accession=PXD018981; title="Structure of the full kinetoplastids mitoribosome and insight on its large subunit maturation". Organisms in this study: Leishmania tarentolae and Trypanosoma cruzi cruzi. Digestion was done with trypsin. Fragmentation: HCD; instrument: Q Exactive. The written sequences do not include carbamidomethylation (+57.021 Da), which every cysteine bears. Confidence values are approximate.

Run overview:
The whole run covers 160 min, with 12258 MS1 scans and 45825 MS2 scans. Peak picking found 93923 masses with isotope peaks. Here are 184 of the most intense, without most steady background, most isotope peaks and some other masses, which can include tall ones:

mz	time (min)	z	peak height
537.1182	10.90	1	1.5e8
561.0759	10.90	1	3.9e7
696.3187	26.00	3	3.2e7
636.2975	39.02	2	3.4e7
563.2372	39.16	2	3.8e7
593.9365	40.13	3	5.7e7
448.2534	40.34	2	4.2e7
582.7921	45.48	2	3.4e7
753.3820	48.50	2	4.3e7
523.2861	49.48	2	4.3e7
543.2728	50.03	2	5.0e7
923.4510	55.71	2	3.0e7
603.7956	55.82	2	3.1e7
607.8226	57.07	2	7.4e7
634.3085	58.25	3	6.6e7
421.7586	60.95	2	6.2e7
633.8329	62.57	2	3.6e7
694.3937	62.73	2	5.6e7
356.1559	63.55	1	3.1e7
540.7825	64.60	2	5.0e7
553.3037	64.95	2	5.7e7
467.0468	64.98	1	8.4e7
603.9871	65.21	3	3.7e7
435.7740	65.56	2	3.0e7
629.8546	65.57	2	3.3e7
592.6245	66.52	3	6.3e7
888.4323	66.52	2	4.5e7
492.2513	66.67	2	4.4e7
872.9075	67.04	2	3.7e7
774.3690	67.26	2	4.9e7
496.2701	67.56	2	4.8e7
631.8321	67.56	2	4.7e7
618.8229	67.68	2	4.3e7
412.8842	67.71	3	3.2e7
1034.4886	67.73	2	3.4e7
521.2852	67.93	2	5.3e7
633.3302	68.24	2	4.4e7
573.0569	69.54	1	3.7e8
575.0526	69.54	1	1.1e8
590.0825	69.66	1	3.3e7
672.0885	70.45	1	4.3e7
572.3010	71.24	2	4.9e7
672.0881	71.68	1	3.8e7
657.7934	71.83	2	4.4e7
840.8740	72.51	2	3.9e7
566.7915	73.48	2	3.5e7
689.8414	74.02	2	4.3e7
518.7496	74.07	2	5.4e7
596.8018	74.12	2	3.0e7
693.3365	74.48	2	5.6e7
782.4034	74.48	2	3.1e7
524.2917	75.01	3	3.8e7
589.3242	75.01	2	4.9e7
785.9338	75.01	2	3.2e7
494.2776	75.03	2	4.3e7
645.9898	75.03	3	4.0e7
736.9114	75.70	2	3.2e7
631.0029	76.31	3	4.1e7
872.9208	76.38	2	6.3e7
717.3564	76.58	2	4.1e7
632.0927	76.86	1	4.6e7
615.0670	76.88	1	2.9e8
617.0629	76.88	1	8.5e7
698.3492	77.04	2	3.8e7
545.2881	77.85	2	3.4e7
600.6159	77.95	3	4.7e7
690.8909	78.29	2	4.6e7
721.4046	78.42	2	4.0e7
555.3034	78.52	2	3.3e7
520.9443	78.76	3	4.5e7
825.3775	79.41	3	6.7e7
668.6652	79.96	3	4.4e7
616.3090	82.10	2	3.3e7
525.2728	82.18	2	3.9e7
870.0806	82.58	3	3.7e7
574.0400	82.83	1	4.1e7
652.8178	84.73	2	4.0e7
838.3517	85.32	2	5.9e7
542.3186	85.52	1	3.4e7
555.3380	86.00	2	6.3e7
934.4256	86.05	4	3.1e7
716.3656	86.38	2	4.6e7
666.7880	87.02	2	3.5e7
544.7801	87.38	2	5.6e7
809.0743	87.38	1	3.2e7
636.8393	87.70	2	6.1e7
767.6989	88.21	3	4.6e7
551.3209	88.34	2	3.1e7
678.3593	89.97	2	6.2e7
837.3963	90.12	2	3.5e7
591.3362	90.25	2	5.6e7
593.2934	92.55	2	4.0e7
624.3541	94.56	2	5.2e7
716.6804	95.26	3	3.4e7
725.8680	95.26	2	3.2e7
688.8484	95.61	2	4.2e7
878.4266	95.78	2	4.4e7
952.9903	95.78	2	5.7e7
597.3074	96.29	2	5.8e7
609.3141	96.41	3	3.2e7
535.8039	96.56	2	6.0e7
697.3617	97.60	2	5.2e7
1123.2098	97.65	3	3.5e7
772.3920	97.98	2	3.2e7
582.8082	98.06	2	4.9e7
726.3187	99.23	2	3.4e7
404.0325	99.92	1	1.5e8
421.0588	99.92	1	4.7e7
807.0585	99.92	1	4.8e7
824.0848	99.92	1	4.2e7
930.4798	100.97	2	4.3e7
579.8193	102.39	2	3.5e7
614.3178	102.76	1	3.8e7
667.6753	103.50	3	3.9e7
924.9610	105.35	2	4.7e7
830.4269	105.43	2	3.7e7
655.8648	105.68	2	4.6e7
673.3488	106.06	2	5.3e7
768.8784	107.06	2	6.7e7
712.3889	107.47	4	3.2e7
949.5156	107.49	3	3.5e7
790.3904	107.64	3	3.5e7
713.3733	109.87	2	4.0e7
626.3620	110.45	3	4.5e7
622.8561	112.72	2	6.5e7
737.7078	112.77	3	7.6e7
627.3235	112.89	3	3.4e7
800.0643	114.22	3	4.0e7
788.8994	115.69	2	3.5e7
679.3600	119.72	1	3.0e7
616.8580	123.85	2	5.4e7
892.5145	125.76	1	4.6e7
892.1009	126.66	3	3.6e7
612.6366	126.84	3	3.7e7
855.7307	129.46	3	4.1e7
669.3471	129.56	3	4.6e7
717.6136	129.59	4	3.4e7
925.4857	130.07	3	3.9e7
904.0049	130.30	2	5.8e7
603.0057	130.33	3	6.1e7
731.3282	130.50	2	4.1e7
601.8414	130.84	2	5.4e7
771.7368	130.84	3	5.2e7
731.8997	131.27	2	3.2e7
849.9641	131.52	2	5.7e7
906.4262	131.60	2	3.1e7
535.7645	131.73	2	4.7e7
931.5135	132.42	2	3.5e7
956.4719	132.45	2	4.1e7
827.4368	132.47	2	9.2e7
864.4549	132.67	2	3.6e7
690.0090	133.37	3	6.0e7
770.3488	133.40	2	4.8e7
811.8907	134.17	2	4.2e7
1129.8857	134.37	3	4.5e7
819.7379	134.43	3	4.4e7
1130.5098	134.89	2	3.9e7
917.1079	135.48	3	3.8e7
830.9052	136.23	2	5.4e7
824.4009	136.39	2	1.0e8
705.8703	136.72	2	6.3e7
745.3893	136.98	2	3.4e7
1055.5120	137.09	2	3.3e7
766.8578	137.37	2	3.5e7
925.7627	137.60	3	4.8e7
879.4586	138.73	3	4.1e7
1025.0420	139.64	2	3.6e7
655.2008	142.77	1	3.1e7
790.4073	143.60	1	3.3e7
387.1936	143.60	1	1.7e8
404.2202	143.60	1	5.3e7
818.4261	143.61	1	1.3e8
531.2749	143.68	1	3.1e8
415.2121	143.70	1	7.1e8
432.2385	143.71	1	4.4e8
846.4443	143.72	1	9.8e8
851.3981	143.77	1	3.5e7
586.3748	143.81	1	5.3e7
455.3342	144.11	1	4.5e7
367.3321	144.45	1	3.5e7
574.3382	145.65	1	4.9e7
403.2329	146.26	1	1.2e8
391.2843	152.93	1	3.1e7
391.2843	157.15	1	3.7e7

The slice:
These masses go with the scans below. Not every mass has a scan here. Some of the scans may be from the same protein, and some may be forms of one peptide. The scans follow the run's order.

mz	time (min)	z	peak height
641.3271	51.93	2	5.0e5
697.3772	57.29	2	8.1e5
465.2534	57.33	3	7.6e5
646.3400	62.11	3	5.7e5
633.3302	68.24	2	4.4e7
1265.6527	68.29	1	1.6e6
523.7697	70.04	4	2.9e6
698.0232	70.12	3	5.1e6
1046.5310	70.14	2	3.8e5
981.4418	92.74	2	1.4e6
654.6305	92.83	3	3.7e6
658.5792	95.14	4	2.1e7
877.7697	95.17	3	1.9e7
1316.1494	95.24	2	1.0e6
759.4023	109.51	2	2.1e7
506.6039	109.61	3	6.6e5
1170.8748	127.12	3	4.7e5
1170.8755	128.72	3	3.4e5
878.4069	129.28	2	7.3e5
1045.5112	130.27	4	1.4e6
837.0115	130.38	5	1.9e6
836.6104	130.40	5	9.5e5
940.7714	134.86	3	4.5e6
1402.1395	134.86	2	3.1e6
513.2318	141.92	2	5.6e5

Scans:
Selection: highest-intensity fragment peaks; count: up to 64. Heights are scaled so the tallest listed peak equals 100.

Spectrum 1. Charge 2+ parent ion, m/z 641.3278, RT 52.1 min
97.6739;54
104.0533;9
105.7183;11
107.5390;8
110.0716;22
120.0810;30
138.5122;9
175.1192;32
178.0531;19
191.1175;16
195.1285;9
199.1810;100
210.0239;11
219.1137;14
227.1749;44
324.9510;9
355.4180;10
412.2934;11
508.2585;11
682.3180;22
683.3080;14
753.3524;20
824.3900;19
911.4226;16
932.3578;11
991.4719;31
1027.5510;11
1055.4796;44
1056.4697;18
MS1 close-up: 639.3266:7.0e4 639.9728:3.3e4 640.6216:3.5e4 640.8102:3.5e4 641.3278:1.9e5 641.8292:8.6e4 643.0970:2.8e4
Fragment annotation: immonium M 104.0533 | y1 175.1192 | a2 199.1810 | b2 227.1749 | y4 508.2585 | y6 682.3180 | y7 753.3524 | y8 824.3900 | y9 911.4226 | y11-64 991.4719 | y11 1055.4796
Putative peptide: LLGSSAASSSM[Oxidation]VR
Match confidence: near certain
Next best: n/a

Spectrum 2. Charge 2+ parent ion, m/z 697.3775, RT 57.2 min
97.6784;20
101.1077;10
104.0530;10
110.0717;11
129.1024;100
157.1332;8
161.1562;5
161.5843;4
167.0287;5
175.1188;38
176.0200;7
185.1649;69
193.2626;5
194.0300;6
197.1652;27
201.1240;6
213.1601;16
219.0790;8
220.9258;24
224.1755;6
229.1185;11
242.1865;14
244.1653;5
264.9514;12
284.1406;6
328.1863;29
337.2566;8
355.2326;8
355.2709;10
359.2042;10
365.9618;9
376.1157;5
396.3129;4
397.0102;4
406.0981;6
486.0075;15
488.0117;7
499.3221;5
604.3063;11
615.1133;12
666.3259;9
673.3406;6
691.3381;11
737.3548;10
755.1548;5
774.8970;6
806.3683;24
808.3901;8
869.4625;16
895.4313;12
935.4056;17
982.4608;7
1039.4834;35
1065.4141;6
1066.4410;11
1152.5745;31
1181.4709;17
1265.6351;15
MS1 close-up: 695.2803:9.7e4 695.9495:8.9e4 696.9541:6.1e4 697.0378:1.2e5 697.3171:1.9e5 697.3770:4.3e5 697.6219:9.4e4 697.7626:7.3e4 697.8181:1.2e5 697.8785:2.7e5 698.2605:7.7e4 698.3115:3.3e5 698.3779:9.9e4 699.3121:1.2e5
Fragment annotation: a1 101.1077 | immonium M 104.0530 | y1 175.1188 | b2-18 224.1755 | b2 242.1865 | b3-18 337.2566 | b3 355.2709 | b5 499.3221 | y6 666.3259 | y7 737.3548 | y8 808.3901 | y9 895.4313 | y10 982.4608 | y11 1039.4834 | y12 1152.5745 | y13 1265.6351
Putative peptide: KLLGSSAASSSMVR
Match confidence: near certain
Next best: n/a

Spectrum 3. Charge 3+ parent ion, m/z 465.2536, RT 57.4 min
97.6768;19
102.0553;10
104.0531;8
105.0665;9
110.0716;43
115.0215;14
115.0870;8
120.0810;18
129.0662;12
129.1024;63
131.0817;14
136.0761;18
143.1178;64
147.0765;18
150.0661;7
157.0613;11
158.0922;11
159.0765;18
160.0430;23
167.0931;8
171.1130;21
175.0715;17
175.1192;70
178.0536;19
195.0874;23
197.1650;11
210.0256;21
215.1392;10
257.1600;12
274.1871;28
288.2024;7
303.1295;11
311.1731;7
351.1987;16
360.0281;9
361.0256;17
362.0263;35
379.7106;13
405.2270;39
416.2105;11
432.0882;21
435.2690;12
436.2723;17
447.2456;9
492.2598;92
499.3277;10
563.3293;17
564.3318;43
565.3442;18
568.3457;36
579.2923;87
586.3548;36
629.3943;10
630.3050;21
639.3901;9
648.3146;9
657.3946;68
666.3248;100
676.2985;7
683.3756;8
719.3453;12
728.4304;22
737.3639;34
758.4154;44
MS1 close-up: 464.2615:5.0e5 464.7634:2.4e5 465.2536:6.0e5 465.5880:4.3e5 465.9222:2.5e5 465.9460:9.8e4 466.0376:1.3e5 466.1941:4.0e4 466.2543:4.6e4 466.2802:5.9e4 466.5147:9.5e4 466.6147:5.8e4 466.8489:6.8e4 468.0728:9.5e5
Same neutral mass as scan 2, at another charge and at about the same time. Recurring here: scan 2's b5, y1, y6 and y7.
Fragment annotation: immonium M 104.0531 | int. SA-28 131.0817 | int. LG-28 143.1178 | int. SS-28 147.0765 | int. SS-18 157.0613 | y1-17 158.0922 | int. SA 159.0765 | int. LG 171.1130 | int. SS 175.0715 | y1 175.1192 | y2-17 257.1600 | y2 274.1871 | int. GSSA 303.1295 | y3 405.2270 | y4 492.2598 | b5 499.3277 | b6-18 568.3457 | y5 579.2923 | b6 586.3548 | a7 629.3943 | b7-18 639.3901 | y6-18 648.3146 | b7 657.3946 | y6 666.3248 | y7-18 719.3453 | b8 728.4304 | y7 737.3639
Putative peptide: KLLGSSAASSSMVR
Match confidence: near certain
Next best: n/a

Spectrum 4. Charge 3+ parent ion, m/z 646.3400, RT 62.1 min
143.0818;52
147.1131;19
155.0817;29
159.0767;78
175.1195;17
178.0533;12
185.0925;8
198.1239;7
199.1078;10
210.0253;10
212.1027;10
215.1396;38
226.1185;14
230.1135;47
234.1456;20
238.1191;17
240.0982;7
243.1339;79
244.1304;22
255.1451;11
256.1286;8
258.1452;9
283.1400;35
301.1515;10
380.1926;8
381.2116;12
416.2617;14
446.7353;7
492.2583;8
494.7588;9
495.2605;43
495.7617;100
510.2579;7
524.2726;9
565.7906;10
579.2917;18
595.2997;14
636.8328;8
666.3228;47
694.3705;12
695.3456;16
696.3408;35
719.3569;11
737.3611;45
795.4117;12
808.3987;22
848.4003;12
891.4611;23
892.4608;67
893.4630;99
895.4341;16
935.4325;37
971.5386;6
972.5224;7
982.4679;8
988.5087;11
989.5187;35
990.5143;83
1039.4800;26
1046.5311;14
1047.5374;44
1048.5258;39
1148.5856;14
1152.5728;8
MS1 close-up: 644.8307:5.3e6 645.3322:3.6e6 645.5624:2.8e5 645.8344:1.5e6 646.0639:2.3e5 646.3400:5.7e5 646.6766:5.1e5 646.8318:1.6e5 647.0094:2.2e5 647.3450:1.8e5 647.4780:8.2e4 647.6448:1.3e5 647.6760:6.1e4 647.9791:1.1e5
Against scan 2, this peptide measures about 543.26 Da heavier. Recurring here: that scan's y1, y6, y7, y8, y9, y10, y11 and y12.
Fragment annotation: b2 159.0767 | y1 175.1195 | b3-18 212.1027 | b3 230.1135 | y4-17^2 238.1191 | int. LGS 258.1452 | b4-18 283.1400 | b4 301.1515 | y4 492.2583 | y5 579.2917 | y6 666.3228 | y7-18 719.3569 | y7 737.3611 | y8 808.3987 | y9 895.4341 | y10 982.4679 | y11 1039.4800 | y12 1152.5728
Putative peptide: SAAADKKLLGSSAASSSMVR
Match confidence: near certain
Next best: n/a
Likely also present: AATGPPVGQEFSK (2+, m/z 644.83): b2 143.0818 | y1 147.1131 | y2 234.1456 | b3 244.1304 | y3 381.2116 | y4 510.2579 | y8 891.4611 | y9 988.5087

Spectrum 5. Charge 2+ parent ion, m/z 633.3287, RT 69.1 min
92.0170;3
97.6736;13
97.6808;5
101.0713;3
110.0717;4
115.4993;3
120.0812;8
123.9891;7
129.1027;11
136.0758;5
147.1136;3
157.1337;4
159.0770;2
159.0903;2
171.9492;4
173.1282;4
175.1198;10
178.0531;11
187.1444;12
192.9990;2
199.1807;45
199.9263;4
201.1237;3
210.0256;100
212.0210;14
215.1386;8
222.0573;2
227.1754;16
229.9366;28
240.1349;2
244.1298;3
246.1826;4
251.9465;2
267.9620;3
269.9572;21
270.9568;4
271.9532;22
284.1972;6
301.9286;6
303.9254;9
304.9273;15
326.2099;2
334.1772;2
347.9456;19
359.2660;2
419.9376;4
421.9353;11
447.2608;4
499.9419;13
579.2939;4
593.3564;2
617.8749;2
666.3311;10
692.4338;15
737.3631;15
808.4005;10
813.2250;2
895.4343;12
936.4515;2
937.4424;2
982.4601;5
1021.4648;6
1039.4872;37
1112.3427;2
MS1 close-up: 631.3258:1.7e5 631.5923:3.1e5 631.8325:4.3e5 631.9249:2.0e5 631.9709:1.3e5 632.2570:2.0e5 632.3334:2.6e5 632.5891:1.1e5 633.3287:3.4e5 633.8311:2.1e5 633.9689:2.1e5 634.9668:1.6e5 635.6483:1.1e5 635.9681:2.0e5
Relative to scan 1, the neutral mass is about 16.00 Da lighter. Shared peaks include that scan's b2 and y1. Shifted by that mass: that scan's y6 to 666.3311, y7 to 737.3631, y8 to 808.4005, y9 to 895.4343, y11 to 1039.4872.
Fragment annotation: y1 175.1198 | a2 199.1807 | b2 227.1754 | b3 284.1972 | y5 579.2939 | y6 666.3311 | y7 737.3631 | y8 808.4005 | y9 895.4343 | y10 982.4601 | y11 1039.4872
Putative peptide: LLGSSAASSSMVR
Match confidence: near certain
Next best: n/a

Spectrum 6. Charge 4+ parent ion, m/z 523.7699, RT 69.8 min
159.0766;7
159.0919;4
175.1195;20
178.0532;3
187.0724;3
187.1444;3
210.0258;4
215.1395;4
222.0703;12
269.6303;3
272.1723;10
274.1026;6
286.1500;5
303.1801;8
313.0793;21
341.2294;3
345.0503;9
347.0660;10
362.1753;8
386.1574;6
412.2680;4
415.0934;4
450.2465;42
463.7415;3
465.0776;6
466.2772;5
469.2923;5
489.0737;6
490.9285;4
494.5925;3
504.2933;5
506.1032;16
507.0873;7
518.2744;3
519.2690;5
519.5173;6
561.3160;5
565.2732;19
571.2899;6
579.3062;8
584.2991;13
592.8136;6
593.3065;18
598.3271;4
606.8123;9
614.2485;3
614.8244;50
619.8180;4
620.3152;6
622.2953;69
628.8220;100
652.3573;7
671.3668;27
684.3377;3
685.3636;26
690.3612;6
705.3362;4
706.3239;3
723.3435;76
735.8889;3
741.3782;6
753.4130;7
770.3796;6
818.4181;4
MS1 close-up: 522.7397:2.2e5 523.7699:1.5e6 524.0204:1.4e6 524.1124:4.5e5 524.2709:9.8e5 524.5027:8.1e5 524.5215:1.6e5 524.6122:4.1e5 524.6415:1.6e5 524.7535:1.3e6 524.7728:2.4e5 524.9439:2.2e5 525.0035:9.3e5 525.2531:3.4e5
Fragment annotation: int. TG 159.0766 | y1 175.1195 | int. GE 187.0724 | int. IT-28 187.1444 | int. IT 215.1395 | int. TGD 274.1026 | y2-17 286.1500 | y2 303.1801 | b3 341.2294 | y6^2 362.1753 | b4 412.2680 | y3 450.2465 | b9^2 463.7415 | b5 469.2923 | b15^3 490.9285 | precursor-18^4 519.2690 | precursor-17^4 519.5173 | y4 565.2732 | b12-18^2 584.2991 | b12^2 593.3065 | b6 598.3271 | b13-18^2 619.8180 | b13-18^2 iso1 620.3152 | y5 622.2953 | b13^2 628.8220 | b14^2 685.3636 | y6-18 705.3362 | y6-17 706.3239 | y6 723.3435 | b15^2 735.8889 | b8 770.3796 | y7-18 818.4181
Putative peptide: RLAAGEGDRTGTAITGDFQR
Match confidence: near certain
Next best: n/a
Likely also present: RYLAGEQTWYKR (3+, m/z 524.28): y3 466.2772 | b4 504.2933 | b5 561.3160 | y4 652.3573 | b6 690.3612

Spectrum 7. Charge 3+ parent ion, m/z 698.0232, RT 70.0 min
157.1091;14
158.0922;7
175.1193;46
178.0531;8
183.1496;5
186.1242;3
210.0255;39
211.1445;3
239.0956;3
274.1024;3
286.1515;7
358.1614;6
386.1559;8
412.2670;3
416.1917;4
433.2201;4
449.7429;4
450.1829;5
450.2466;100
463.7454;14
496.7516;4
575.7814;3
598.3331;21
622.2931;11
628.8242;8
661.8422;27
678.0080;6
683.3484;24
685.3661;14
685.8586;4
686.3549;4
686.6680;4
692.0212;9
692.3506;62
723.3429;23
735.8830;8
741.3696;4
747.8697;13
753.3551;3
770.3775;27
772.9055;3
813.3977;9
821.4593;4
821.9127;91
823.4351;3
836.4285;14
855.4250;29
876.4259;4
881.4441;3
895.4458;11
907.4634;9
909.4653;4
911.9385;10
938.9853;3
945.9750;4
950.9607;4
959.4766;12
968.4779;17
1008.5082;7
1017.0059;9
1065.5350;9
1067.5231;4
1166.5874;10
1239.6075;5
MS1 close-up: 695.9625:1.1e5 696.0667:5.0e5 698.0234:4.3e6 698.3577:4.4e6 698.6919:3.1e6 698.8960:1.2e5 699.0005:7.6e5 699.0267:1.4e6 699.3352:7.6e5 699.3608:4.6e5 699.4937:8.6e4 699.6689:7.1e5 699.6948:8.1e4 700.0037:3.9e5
The same neutral mass as scan 6, at another charge and at about the same time. Shared peaks include scan 6's b9^2, b13^2, b14^2, b15^2, y1, y3, y5 and y6.
Fragment annotation: y1-18 157.1091 | y1-17 158.0922 | y1 175.1193 | int. TGD 274.1024 | y2-17 286.1515 | b4 412.2670 | y3-17 433.2201 | y3 450.2466 | b9^2 463.7454 | b6 598.3331 | y5 622.2931 | b13^2 628.8242 | y12^2 661.8422 | b14^2 685.3661 | precursor-18^3 692.0212 | precursor-17^3 692.3506 | y6 723.3429 | b15^2 735.8830 | y14^2 747.8697 | b8-17 753.3551 | b8 770.3775 | b17-17^2 813.3977 | b17^2 821.9127 | y7 836.4285 | y17^2 876.4259 | b18^2 895.4458 | y8 907.4634 | b9-17 909.4653 | y18^2 911.9385 | b19-17^2 950.9607 | b19^2 959.4766 | y19^2 968.4779 | y9 1008.5082 | y10 1065.5350 | b11-17 1067.5231 | y11 1166.5874 | b13-17 1239.6075
Putative peptide: RLAAGEGDRTGTAITGDFQR
Match confidence: near certain
Next best: n/a

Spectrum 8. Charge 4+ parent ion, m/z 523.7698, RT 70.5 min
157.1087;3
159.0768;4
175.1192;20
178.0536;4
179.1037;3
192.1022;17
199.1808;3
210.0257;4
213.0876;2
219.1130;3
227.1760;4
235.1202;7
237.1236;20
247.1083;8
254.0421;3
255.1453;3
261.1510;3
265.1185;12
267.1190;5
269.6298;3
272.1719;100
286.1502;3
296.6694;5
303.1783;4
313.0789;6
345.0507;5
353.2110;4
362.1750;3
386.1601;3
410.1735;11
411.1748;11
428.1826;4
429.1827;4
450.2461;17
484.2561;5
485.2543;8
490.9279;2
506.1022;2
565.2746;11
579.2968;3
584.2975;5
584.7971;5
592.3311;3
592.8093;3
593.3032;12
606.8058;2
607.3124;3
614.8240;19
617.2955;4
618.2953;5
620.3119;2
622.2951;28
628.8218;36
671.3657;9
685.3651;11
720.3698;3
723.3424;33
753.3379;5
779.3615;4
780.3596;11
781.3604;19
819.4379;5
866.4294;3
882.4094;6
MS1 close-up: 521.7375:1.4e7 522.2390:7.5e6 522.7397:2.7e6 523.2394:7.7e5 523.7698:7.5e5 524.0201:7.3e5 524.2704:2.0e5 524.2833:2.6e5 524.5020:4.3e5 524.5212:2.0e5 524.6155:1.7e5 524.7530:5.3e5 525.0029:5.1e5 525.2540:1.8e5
Same precursor as scan 6. Recurring here: that scan's b15^3, y1, y2, y3, y4, y5, y6 and y6^2.
Fragment annotation: y1-18 157.1087 | y1 175.1192 | y2-17 286.1502 | y2 303.1783 | y6^2 362.1750 | y3 450.2461 | b15^3 490.9279 | y4 565.2746 | b12-18^2 584.2975 | b12-18^2 iso1 584.7971 | b12^2 593.3032 | b13-17^2 620.3119 | y5 622.2951 | b13^2 628.8218 | b14^2 685.3651 | y6 723.3424
Putative peptide: RLAAGEGDRTGTAITGDFQR
Match confidence: very likely
Next best: n/a

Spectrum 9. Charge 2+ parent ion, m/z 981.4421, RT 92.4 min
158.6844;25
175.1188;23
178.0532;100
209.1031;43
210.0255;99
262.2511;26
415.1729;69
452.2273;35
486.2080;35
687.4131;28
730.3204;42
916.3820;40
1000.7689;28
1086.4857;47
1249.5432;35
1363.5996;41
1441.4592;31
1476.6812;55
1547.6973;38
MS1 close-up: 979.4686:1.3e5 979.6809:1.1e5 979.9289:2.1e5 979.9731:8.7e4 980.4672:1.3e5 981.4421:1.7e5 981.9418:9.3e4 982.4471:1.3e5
Fragment annotation: y1 175.1188 | int. HA 209.1031 | b3 415.1729 | y3 452.2273 | b4 486.2080 | y5 730.3204 | y7 916.3820 | y9 1086.4857 | y10 1249.5432 | y11 1363.5996 | y12 1476.6812 | y13 1547.6973
Putative peptide: YNHALNYGIGEYDYNR
Match confidence: near certain
Next best: n/a

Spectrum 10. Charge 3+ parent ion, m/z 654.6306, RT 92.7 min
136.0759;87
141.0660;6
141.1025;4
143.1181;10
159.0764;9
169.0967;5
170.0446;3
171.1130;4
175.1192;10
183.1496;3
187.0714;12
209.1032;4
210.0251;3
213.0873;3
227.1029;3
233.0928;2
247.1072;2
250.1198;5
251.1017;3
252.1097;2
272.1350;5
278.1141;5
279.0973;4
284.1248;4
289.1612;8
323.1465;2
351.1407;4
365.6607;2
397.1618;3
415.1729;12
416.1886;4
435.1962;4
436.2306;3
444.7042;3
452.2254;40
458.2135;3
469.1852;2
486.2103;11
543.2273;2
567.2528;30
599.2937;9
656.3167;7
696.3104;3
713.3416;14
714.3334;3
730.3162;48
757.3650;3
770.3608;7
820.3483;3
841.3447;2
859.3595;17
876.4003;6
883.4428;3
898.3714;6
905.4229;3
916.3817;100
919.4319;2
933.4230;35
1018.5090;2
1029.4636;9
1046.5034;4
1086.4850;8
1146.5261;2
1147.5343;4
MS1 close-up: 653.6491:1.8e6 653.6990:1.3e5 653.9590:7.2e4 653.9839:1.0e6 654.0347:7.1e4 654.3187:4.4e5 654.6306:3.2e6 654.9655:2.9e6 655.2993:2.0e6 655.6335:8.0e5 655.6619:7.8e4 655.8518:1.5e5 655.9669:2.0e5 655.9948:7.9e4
Same neutral mass as scan 9, at another charge and at about the same time. The peaks in common include that scan's b3, b4, y1, y3, y5, y7 and y9.
Fragment annotation: immonium Y 136.0759 | int. GI-28 143.1181 | int. GE-28 159.0764 | int. GI 171.1130 | y1 175.1192 | int. GE 187.0714 | int. HA 209.1032 | a2 250.1198 | int. YD-28 251.1017 | int. NH 252.1097 | y2-17 272.1350 | b2 278.1141 | int. YD 279.0973 | y2 289.1612 | int. NHA 323.1465 | y5^2 365.6607 | b3-18 397.1618 | b3 415.1729 | y3-17 435.1962 | int. NHAL 436.2306 | y3 452.2254 | b8-18^2 458.2135 | b4-17 469.1852 | b4 486.2103 | y4 567.2528 | b5 599.2937 | b6-17 696.3104 | b6 713.3416 | y5 730.3162 | y6-18 841.3447 | y6 859.3595 | b7 876.4003 | y7-18 898.3714 | a8 905.4229 | y7 916.3817 | b8 933.4230 | a9 1018.5090 | y8 1029.4636 | b9 1046.5034 | y9 1086.4850
Putative peptide: YNHALNYGIGEYDYNR
Match confidence: near certain
Next best: n/a

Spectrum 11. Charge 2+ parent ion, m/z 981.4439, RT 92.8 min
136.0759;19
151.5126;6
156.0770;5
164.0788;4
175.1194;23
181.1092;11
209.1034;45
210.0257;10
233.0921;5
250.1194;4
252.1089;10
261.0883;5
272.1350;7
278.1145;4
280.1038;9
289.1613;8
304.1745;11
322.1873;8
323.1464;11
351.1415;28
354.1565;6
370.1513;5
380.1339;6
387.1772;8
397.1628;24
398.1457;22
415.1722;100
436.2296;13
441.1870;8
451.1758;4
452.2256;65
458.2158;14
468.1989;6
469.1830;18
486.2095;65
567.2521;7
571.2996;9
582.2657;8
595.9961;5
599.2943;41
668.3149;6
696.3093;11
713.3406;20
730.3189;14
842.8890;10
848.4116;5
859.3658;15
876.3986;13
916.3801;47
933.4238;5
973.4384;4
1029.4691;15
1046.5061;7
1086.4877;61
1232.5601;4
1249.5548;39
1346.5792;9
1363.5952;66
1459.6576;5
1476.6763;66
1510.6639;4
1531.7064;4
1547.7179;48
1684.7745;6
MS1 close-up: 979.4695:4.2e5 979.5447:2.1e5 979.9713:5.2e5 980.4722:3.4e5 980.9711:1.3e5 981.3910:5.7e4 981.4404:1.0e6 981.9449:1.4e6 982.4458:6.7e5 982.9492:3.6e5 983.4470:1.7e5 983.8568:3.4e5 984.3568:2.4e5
The same neutral mass as scan 10, in a different charge state and at about the same time. The peaks in common include that scan's y2, y3, y4, y5, y6, y7, y8 and y9.
Fragment annotation: immonium Y 136.0759 | y1 175.1194 | int. HA-28 181.1092 | int. HA 209.1034 | a2 250.1194 | int. NH 252.1089 | b2-17 261.0883 | y2-17 272.1350 | b2 278.1145 | y2 289.1613 | int. HAL 322.1873 | int. NHA 323.1464 | a3 387.1772 | b3-18 397.1628 | b3-17 398.1457 | b3 415.1722 | int. NHAL 436.2296 | y3 452.2256 | b8-18^2 458.2158 | b4-18 468.1989 | b4-17 469.1830 | b4 486.2095 | y4 567.2521 | a5 571.2996 | b5-17 582.2657 | b5 599.2943 | b6-17 696.3093 | b6 713.3406 | y5 730.3189 | y14^2 842.8890 | a7 848.4116 | y6 859.3658 | b7 876.3986 | y7 916.3801 | b8 933.4238 | y8 1029.4691 | b9 1046.5061 | y9 1086.4877 | b11 1232.5601 | y10 1249.5548 | y11-17 1346.5792 | y11 1363.5952 | y12-17 1459.6576 | y12 1476.6763 | b13 1510.6639 | y13 1547.7179 | y14 1684.7745
Putative peptide: YNHALNYGIGEYDYNR
Match confidence: near certain
Next best: n/a

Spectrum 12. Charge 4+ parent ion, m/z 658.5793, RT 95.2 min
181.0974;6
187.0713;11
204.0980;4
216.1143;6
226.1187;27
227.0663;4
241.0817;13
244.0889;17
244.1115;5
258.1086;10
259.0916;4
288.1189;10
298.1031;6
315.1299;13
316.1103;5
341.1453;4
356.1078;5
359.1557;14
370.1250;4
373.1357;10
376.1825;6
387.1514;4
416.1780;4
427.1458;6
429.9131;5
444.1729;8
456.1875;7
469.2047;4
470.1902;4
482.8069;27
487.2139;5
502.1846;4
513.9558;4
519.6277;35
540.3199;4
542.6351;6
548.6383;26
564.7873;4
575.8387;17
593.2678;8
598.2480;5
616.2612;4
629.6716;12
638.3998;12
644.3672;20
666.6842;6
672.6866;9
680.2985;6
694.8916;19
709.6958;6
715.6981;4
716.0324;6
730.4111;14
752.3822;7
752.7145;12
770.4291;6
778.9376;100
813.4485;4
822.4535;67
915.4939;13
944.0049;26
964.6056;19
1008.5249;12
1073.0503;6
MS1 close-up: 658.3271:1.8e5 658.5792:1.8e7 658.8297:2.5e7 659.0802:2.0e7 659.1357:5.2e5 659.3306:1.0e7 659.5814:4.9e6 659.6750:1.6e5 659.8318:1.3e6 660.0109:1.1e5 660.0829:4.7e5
Fragment annotation: int. AD 187.0713 | b3-18 226.1187 | int. EE-18 241.0817 | int. QE 258.1086 | int. EE 259.0916 | int. TAD 288.1189 | int. ADQ 315.1299 | b4-18 341.1453 | b4 359.1557 | int. DQE 373.1357 | int. QEE 387.1514 | int. TADQ 416.1780 | y12^3 429.9131 | int. ADQE 444.1729 | b5-18 469.2047 | b5-17 470.1902 | y9^2 482.8069 | b5 487.2139 | y15^3 519.6277 | y10^2 540.3199 | y16^3 548.6383 | y11^2 575.8387 | int. PATHAD 593.2678 | b6-18 598.2480 | b6 616.2612 | y18^3 629.6716 | y6 638.3998 | y12^2 644.3672 | y19^3 672.6866 | y13^2 694.8916 | y20^3 715.6981 | y20^3 iso1 716.0324 | y14^2 730.4111 | y15-17^2 770.4291 | y15^2 778.9376 | y16-18^2 813.4485 | y16^2 822.4535 | y17^2 915.4939 | y18^2 944.0049 | y9 964.6056 | y19^2 1008.5249 | y20^2 1073.0503
Putative peptide: ATADQEEGWSPATHADGLRPGLPVR
Match confidence: near certain
Next best: n/a

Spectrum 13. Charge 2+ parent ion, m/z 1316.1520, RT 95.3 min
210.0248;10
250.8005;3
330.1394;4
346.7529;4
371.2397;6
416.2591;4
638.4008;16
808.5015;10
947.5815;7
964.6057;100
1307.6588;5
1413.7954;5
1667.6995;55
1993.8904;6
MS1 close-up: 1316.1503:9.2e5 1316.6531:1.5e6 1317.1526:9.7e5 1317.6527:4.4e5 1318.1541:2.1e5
Fragment annotation: y3 371.2397 | y6 638.4008 | y9-17 947.5815 | y9 964.6057 | precursor-17^2 1307.6588 | b16 1667.6995 | b19 1993.8904
Putative peptide: ATADQEEGWSPATHADGLRPGLPVR
Match confidence: toss-up
Next best: n/a

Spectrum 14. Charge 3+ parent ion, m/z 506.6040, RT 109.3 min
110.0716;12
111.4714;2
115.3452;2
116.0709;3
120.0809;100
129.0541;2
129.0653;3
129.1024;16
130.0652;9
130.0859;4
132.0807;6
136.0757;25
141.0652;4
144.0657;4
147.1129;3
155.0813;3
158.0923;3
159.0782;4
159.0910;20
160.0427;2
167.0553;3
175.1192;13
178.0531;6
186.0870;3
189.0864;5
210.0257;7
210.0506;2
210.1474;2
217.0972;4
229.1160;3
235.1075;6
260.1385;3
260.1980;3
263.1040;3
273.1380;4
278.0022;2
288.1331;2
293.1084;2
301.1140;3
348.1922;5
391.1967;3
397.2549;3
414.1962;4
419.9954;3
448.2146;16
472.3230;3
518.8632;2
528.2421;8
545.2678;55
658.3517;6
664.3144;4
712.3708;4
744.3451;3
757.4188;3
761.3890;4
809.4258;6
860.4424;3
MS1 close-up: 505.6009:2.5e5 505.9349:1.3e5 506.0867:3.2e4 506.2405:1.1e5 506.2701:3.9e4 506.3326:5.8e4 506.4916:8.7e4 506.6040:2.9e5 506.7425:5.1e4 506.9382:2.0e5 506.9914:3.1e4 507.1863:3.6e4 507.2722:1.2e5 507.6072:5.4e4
Fragment annotation: immonium Y 136.0757 | y1-17 158.0923 | y1 175.1192 | b2 229.1160 | y5^2 273.1380 | int. DGQ 301.1140 | int. LYA 348.1922 | y3 391.1967 | b4 414.1962 | y4 448.2146 | y5-17 528.2421 | y5 545.2678 | y6 658.3517 | y7 757.4188 | b7 761.3890 | b8 860.4424
Putative peptide: LDGQLYAVLPGSER
Match confidence: near certain
Next best: n/a

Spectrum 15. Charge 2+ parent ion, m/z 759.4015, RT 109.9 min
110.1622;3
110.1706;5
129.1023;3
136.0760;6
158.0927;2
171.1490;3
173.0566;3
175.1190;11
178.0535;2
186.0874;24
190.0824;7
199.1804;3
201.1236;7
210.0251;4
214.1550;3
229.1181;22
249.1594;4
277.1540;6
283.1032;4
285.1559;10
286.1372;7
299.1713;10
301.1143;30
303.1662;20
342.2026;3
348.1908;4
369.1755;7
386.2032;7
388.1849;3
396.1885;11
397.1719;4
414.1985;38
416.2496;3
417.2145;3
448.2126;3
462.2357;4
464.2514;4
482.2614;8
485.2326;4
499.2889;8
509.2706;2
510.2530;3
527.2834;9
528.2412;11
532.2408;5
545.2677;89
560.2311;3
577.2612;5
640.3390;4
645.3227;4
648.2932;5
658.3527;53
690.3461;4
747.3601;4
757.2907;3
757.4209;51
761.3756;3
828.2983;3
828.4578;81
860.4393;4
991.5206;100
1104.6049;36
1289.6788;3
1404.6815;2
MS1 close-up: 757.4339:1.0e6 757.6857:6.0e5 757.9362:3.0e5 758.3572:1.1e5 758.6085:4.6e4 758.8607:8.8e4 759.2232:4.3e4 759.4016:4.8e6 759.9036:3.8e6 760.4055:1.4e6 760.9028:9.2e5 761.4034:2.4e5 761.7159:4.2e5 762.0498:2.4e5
Same neutral mass as scan 14, at another charge. The peaks in common include that scan's b2, b4, b7, y1, y4, y5, y6 and y7.
Fragment annotation: immonium Y 136.0760 | y1-17 158.0927 | int. DG 173.0566 | y1 175.1190 | int. GQ 186.0874 | a2 201.1236 | b2 229.1181 | int. LY-28 249.1594 | int. LY 277.1540 | b3 286.1372 | int. GQL 299.1713 | int. DGQ 301.1143 | int. LYA 348.1908 | a4 386.2032 | b4-18 396.1885 | b4-17 397.1719 | b4 414.1985 | y4 448.2126 | int. GQLY 462.2357 | a5 499.2889 | b5-18 509.2706 | b5-17 510.2530 | b5 527.2834 | y5-17 528.2412 | y5 545.2677 | y6-18 640.3390 | y6 658.3527 | b6 690.3461 | y7 757.4209 | b7 761.3756 | y8 828.4578 | y9 991.5206 | y10 1104.6049 | y12 1289.6788
Putative peptide: LDGQLYAVLPGSER
Match confidence: near certain
Next best: n/a

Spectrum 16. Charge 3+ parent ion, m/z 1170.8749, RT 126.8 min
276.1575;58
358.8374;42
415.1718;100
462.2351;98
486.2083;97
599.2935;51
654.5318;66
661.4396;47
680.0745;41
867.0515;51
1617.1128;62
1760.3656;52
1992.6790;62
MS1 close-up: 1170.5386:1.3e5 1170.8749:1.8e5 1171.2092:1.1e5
Fragment annotation: y2 276.1575 | b3 415.1718 | y3 462.2351 | b4 486.2083 | b5 599.2935
Putative peptide: YNHALNYGIGEYDYNRGNYIETQDAIWEK at M+1
Match confidence: toss-up
Next best: n/a

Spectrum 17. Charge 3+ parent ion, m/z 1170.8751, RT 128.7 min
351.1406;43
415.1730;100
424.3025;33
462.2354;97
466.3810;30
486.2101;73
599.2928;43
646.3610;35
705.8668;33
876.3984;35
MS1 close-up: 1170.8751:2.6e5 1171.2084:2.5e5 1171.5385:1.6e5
Fragment annotation: b3 415.1730 | y3 462.2354 | b4 486.2101 | b5 599.2928 | y5 646.3610 | b7 876.3984
Putative peptide: YNHALNYGIGEYDYNRGNYIETQDAIWEK at M+1
Match confidence: toss-up
Next best: n/a

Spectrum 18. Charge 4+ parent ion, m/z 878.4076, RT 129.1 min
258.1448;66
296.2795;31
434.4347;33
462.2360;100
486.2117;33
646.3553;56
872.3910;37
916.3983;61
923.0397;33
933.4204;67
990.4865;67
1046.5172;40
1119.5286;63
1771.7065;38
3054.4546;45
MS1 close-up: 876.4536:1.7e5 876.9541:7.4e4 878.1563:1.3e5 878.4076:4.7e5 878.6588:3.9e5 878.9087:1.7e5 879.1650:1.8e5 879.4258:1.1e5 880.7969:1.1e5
Fragment annotation: y2-18 258.1448 | y3 462.2360 | b4 486.2117 | y5 646.3553 | b8-17 916.3983 | b8 933.4204 | y8 990.4865 | b9 1046.5172 | y9 1119.5286
Putative peptide: YNHALNYGIGEYDYNRGNYIETQDAIWEK at M+1
Match confidence: very likely
Next best: n/a

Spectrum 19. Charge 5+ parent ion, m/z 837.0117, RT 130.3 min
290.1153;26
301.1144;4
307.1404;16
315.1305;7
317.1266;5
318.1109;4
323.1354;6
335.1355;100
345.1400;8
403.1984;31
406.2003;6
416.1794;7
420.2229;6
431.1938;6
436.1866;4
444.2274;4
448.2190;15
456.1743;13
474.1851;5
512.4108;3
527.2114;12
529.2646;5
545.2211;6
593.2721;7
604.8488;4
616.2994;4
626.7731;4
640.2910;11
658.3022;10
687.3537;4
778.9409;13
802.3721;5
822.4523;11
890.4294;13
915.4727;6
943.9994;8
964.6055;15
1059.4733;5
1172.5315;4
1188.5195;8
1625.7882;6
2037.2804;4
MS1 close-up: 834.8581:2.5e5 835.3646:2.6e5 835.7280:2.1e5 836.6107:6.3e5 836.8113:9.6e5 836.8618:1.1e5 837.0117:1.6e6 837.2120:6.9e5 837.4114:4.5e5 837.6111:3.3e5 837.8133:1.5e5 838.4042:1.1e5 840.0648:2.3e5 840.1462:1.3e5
Fragment annotation: a3 307.1404 | int. QDA 315.1305 | b3-18 317.1266 | b3-17 318.1109 | b3 335.1355 | int. TQD 345.1400 | int. YIE 406.2003 | int. TQDA 416.1794 | a4 420.2229 | b4-17 431.1938 | int. WEK 444.2274 | b4 448.2190 | int. ETQD 474.1851 | int. PATHAD 593.2721 | y15^2 778.9409 | y16^2 822.4523 | y18^2 943.9994 | y9 964.6055
Putative peptide: GNYIETQDAIWEKATADQEEGWSPATHADGLRPGLPVR at M+2
Match confidence: toss-up
Next best: n/a

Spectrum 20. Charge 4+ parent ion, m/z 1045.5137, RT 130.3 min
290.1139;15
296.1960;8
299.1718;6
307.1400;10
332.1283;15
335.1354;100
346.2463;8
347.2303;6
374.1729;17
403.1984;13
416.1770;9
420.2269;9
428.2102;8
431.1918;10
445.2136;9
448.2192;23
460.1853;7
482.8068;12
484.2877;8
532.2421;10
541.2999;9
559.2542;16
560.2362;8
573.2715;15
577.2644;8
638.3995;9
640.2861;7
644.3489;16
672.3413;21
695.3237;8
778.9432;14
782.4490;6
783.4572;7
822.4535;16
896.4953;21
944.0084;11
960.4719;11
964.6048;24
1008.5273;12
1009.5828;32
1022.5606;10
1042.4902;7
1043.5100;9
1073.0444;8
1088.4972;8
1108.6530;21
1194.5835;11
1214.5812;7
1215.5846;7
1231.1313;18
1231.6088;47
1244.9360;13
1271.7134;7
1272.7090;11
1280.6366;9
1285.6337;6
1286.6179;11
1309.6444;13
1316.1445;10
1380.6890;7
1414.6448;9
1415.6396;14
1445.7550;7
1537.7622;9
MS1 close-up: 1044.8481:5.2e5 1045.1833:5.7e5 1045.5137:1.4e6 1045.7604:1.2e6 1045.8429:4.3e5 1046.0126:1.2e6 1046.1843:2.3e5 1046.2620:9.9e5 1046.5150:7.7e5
Compared with scan 12, the neutral mass is about 1547.74 Da heavier. Shared peaks include scan 12's y6, y9, y9^2, y15^2, y16^2, y18^2, y19^2 and y20^2.
Fragment annotation: a3 307.1400 | b3 335.1354 | int. TQDA 416.1770 | a4 420.2269 | b4-17 431.1918 | b4 448.2192 | int. EGWS 460.1853 | y9^2 482.8068 | b5-18 559.2542 | b5-17 560.2362 | b5 577.2644 | y6 638.3995 | y15^2 778.9432 | y16^2 822.4535 | y18^2 944.0084 | y9 964.6048 | y19^2 1008.5273 | y20^2 1073.0444 | b10-17 1088.4972 | y22^2 1194.5835 | y24^2 1280.6366 | y25^2 1316.1445 | y28^2 1537.7622
Putative peptide: GNYIETQDAIWEKATADQEEGWSPATHADGLRPGLPVR
Match confidence: very likely
Next best: n/a

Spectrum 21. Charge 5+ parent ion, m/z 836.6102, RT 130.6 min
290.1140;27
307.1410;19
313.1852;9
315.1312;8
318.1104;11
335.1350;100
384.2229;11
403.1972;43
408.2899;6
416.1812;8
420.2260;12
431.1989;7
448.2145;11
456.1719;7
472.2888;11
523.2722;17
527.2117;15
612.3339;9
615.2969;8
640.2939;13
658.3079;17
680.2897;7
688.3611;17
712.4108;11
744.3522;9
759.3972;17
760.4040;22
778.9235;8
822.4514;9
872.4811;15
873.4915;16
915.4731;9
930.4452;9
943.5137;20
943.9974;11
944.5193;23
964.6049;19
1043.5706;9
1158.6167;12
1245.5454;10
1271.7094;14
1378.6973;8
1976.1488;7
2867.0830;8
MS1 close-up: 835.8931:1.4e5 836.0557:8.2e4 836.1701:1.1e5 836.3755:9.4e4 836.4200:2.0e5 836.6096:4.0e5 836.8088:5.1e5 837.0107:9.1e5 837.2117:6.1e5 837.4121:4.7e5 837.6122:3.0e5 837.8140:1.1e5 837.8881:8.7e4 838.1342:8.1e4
The same neutral mass as scan 20, in a different charge state and at about the same time. Shared peaks include scan 20's b3, b4, y9, y16^2 and y18^2.
Fragment annotation: a3 307.1410 | b3-17 318.1104 | b3 335.1350 | y11^3 384.2229 | b4-17 431.1989 | b4 448.2145 | y15^2 778.9235 | y16^2 822.4514 | y17^2 915.4731 | y18^2 943.9974 | y9 964.6049
Putative peptide: GNYIETQDAIWEKATADQEEGWSPATHADGLRPGLPVR
Match confidence: toss-up
Next best: n/a

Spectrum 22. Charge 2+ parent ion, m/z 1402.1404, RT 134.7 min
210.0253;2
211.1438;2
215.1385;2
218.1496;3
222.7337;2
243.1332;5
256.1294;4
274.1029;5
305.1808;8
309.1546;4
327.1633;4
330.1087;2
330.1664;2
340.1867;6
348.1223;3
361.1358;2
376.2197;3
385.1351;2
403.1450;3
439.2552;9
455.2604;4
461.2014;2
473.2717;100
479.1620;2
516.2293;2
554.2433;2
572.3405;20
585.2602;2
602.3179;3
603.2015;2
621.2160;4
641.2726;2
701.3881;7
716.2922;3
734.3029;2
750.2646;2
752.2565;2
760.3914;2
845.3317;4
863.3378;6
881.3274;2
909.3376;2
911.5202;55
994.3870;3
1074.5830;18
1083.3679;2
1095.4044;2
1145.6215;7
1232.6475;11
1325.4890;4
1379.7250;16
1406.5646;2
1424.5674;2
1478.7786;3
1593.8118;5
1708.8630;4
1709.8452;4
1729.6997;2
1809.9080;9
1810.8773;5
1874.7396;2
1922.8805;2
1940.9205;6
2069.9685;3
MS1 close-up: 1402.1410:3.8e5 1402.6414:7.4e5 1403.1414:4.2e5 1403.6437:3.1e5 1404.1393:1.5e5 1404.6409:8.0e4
Fragment annotation: int. PL 211.1438 | a2 215.1385 | y2 218.1496 | b2 243.1332 | int. PAS 256.1294 | int. ESG 274.1029 | y3 305.1808 | b3 330.1664 | int. PLE 340.1867 | int. ESM 348.1223 | int. SGES 361.1358 | y4 376.2197 | int. ESGE 403.1450 | int. PLEV 439.2552 | y5-18 455.2604 | y5 473.2717 | int. SMEM 479.1620 | b5 516.2293 | y6 572.3405 | b6-18 585.2602 | y7 701.3881 | b7-18 716.2922 | b7 734.3029 | b8-18 845.3317 | b8 863.3378 | y9 911.5202 | b9 994.3870 | y10 1074.5830 | y11 1145.6215 | y12 1232.6475 | b12 1325.4890 | y13 1379.7250 | b13-18 1406.5646 | b13 1424.5674 | y14 1478.7786 | y15 1593.8118 | y16 1708.8630 | b16 1729.6997 | y17 1809.9080 | b17-18 1874.7396 | y18 1940.9205 | y19 2069.9685
Putative peptide: LESGESMEMTDDVFSAYPLEVPASAK
Match confidence: near certain
Next best: n/a

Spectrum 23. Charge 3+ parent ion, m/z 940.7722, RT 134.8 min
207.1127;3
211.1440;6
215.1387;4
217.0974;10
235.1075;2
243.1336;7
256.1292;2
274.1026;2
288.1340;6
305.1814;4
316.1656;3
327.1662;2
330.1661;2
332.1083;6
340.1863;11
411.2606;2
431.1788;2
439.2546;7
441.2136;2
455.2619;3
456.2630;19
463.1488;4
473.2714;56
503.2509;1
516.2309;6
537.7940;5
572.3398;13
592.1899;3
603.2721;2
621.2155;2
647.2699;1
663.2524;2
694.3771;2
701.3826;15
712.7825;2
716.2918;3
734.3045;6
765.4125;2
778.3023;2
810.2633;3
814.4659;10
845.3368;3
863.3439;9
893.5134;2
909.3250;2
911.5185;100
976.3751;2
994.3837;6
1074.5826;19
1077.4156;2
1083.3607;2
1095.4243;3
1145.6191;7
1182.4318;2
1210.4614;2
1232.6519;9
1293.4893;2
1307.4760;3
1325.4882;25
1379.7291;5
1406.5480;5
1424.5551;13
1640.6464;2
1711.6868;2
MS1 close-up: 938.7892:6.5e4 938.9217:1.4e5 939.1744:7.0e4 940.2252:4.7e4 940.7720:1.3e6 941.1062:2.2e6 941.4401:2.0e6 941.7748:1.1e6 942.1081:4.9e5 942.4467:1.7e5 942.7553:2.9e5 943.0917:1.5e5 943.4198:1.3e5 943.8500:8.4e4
Fragment annotation: int. FS-28 207.1127 | int. PL 211.1440 | a2 215.1387 | int. FS-18 217.0974 | int. FS 235.1075 | b2 243.1336 | int. PAS 256.1292 | int. ESG 274.1026 | y3 305.1814 | int. PASA 327.1662 | b3 330.1661 | int. TDD 332.1083 | int. PLE 340.1863 | int. TDDV 431.1788 | int. PLEV 439.2546 | y5-18 455.2619 | y9^2 456.2630 | y5 473.2714 | int. YPLE 503.2509 | b5 516.2309 | y10^2 537.7940 | y6 572.3398 | y7 701.3826 | b7-18 716.2918 | b7 734.3045 | y8 814.4659 | b8-18 845.3368 | b8 863.3439 | y9-18 893.5134 | y9 911.5185 | y10 1074.5826 | y11 1145.6191 | y12 1232.6519 | y13 1379.7291
Putative peptide: LESGESMEM[Oxidation]TDDVFSAYPLEVPASAK at M+1
Match confidence: very likely
Next best: n/a

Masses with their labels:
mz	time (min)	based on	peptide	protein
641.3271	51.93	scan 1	LLGSSAASSSM[Oxidation]VR	Uncharacterized protein (A0A640KKQ5)
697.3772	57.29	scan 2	KLLGSSAASSSMVR	Uncharacterized protein (A0A640KKQ5)
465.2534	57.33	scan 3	KLLGSSAASSSMVR	Uncharacterized protein (A0A640KKQ5)
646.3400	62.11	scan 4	SAAADKKLLGSSAASSSMVR	Uncharacterized protein (A0A640KKQ5)
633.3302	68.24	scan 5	LLGSSAASSSMVR	Uncharacterized protein (A0A640KKQ5)
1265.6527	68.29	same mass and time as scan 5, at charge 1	LLGSSAASSSMVR	Uncharacterized protein (A0A640KKQ5)
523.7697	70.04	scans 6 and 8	RLAAGEGDRTGTAITGDFQR	Uncharacterized protein (A0A640KKQ5)
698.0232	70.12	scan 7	RLAAGEGDRTGTAITGDFQR	Uncharacterized protein (A0A640KKQ5)
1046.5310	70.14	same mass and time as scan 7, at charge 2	RLAAGEGDRTGTAITGDFQR	Uncharacterized protein (A0A640KKQ5)
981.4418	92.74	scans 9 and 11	YNHALNYGIGEYDYNR	Uncharacterized protein (A0A640KKQ5)
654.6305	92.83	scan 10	YNHALNYGIGEYDYNR	Uncharacterized protein (A0A640KKQ5)
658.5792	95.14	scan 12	ATADQEEGWSPATHADGLRPGLPVR	Uncharacterized protein (A0A640KKQ5)
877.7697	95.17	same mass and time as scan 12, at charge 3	ATADQEEGWSPATHADGLRPGLPVR	Uncharacterized protein (A0A640KKQ5)
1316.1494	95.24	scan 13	ATADQEEGWSPATHADGLRPGLPVR (uncertain)	Uncharacterized protein (A0A640KKQ5), if the peptide is right
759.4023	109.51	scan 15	LDGQLYAVLPGSER	Uncharacterized protein (A0A640KKQ5)
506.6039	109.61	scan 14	LDGQLYAVLPGSER	Uncharacterized protein (A0A640KKQ5)
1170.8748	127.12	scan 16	YNHALNYGIGEYDYNRGNYIETQDAIWEK at M+1 (uncertain)	Uncharacterized protein (A0A640KKQ5), if the peptide is right
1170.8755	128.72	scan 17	YNHALNYGIGEYDYNRGNYIETQDAIWEK at M+1 (uncertain)	Uncharacterized protein (A0A640KKQ5), if the peptide is right
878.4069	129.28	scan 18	YNHALNYGIGEYDYNRGNYIETQDAIWEK at M+1	Uncharacterized protein (A0A640KKQ5)
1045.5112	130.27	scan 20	GNYIETQDAIWEKATADQEEGWSPATHADGLRPGLPVR	Uncharacterized protein (A0A640KKQ5)
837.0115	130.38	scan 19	GNYIETQDAIWEKATADQEEGWSPATHADGLRPGLPVR at M+2 (uncertain)	Uncharacterized protein (A0A640KKQ5), if the peptide is right
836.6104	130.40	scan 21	GNYIETQDAIWEKATADQEEGWSPATHADGLRPGLPVR (uncertain)	Uncharacterized protein (A0A640KKQ5), if the peptide is right
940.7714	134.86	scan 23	LESGESMEM[Oxidation]TDDVFSAYPLEVPASAK at M+1	Uncharacterized protein (A0A640KKQ5)
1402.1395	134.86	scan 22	LESGESMEMTDDVFSAYPLEVPASAK	Uncharacterized protein (A0A640KKQ5)
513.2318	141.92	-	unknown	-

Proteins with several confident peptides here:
- Scans 1, 2, 3, 4, 5, 6, 7, 8, 9, 10, 11, 12, 14, 15, 18, 20, 22 and 23: 10 peptides of Uncharacterized protein (LtaPh_2719700, A0A640KKQ5). These scans cover residues 812-845, 854-933 and 937-956 of its 1249 residues. Scans 13, 16, 17, 19 and 21 may belong here too.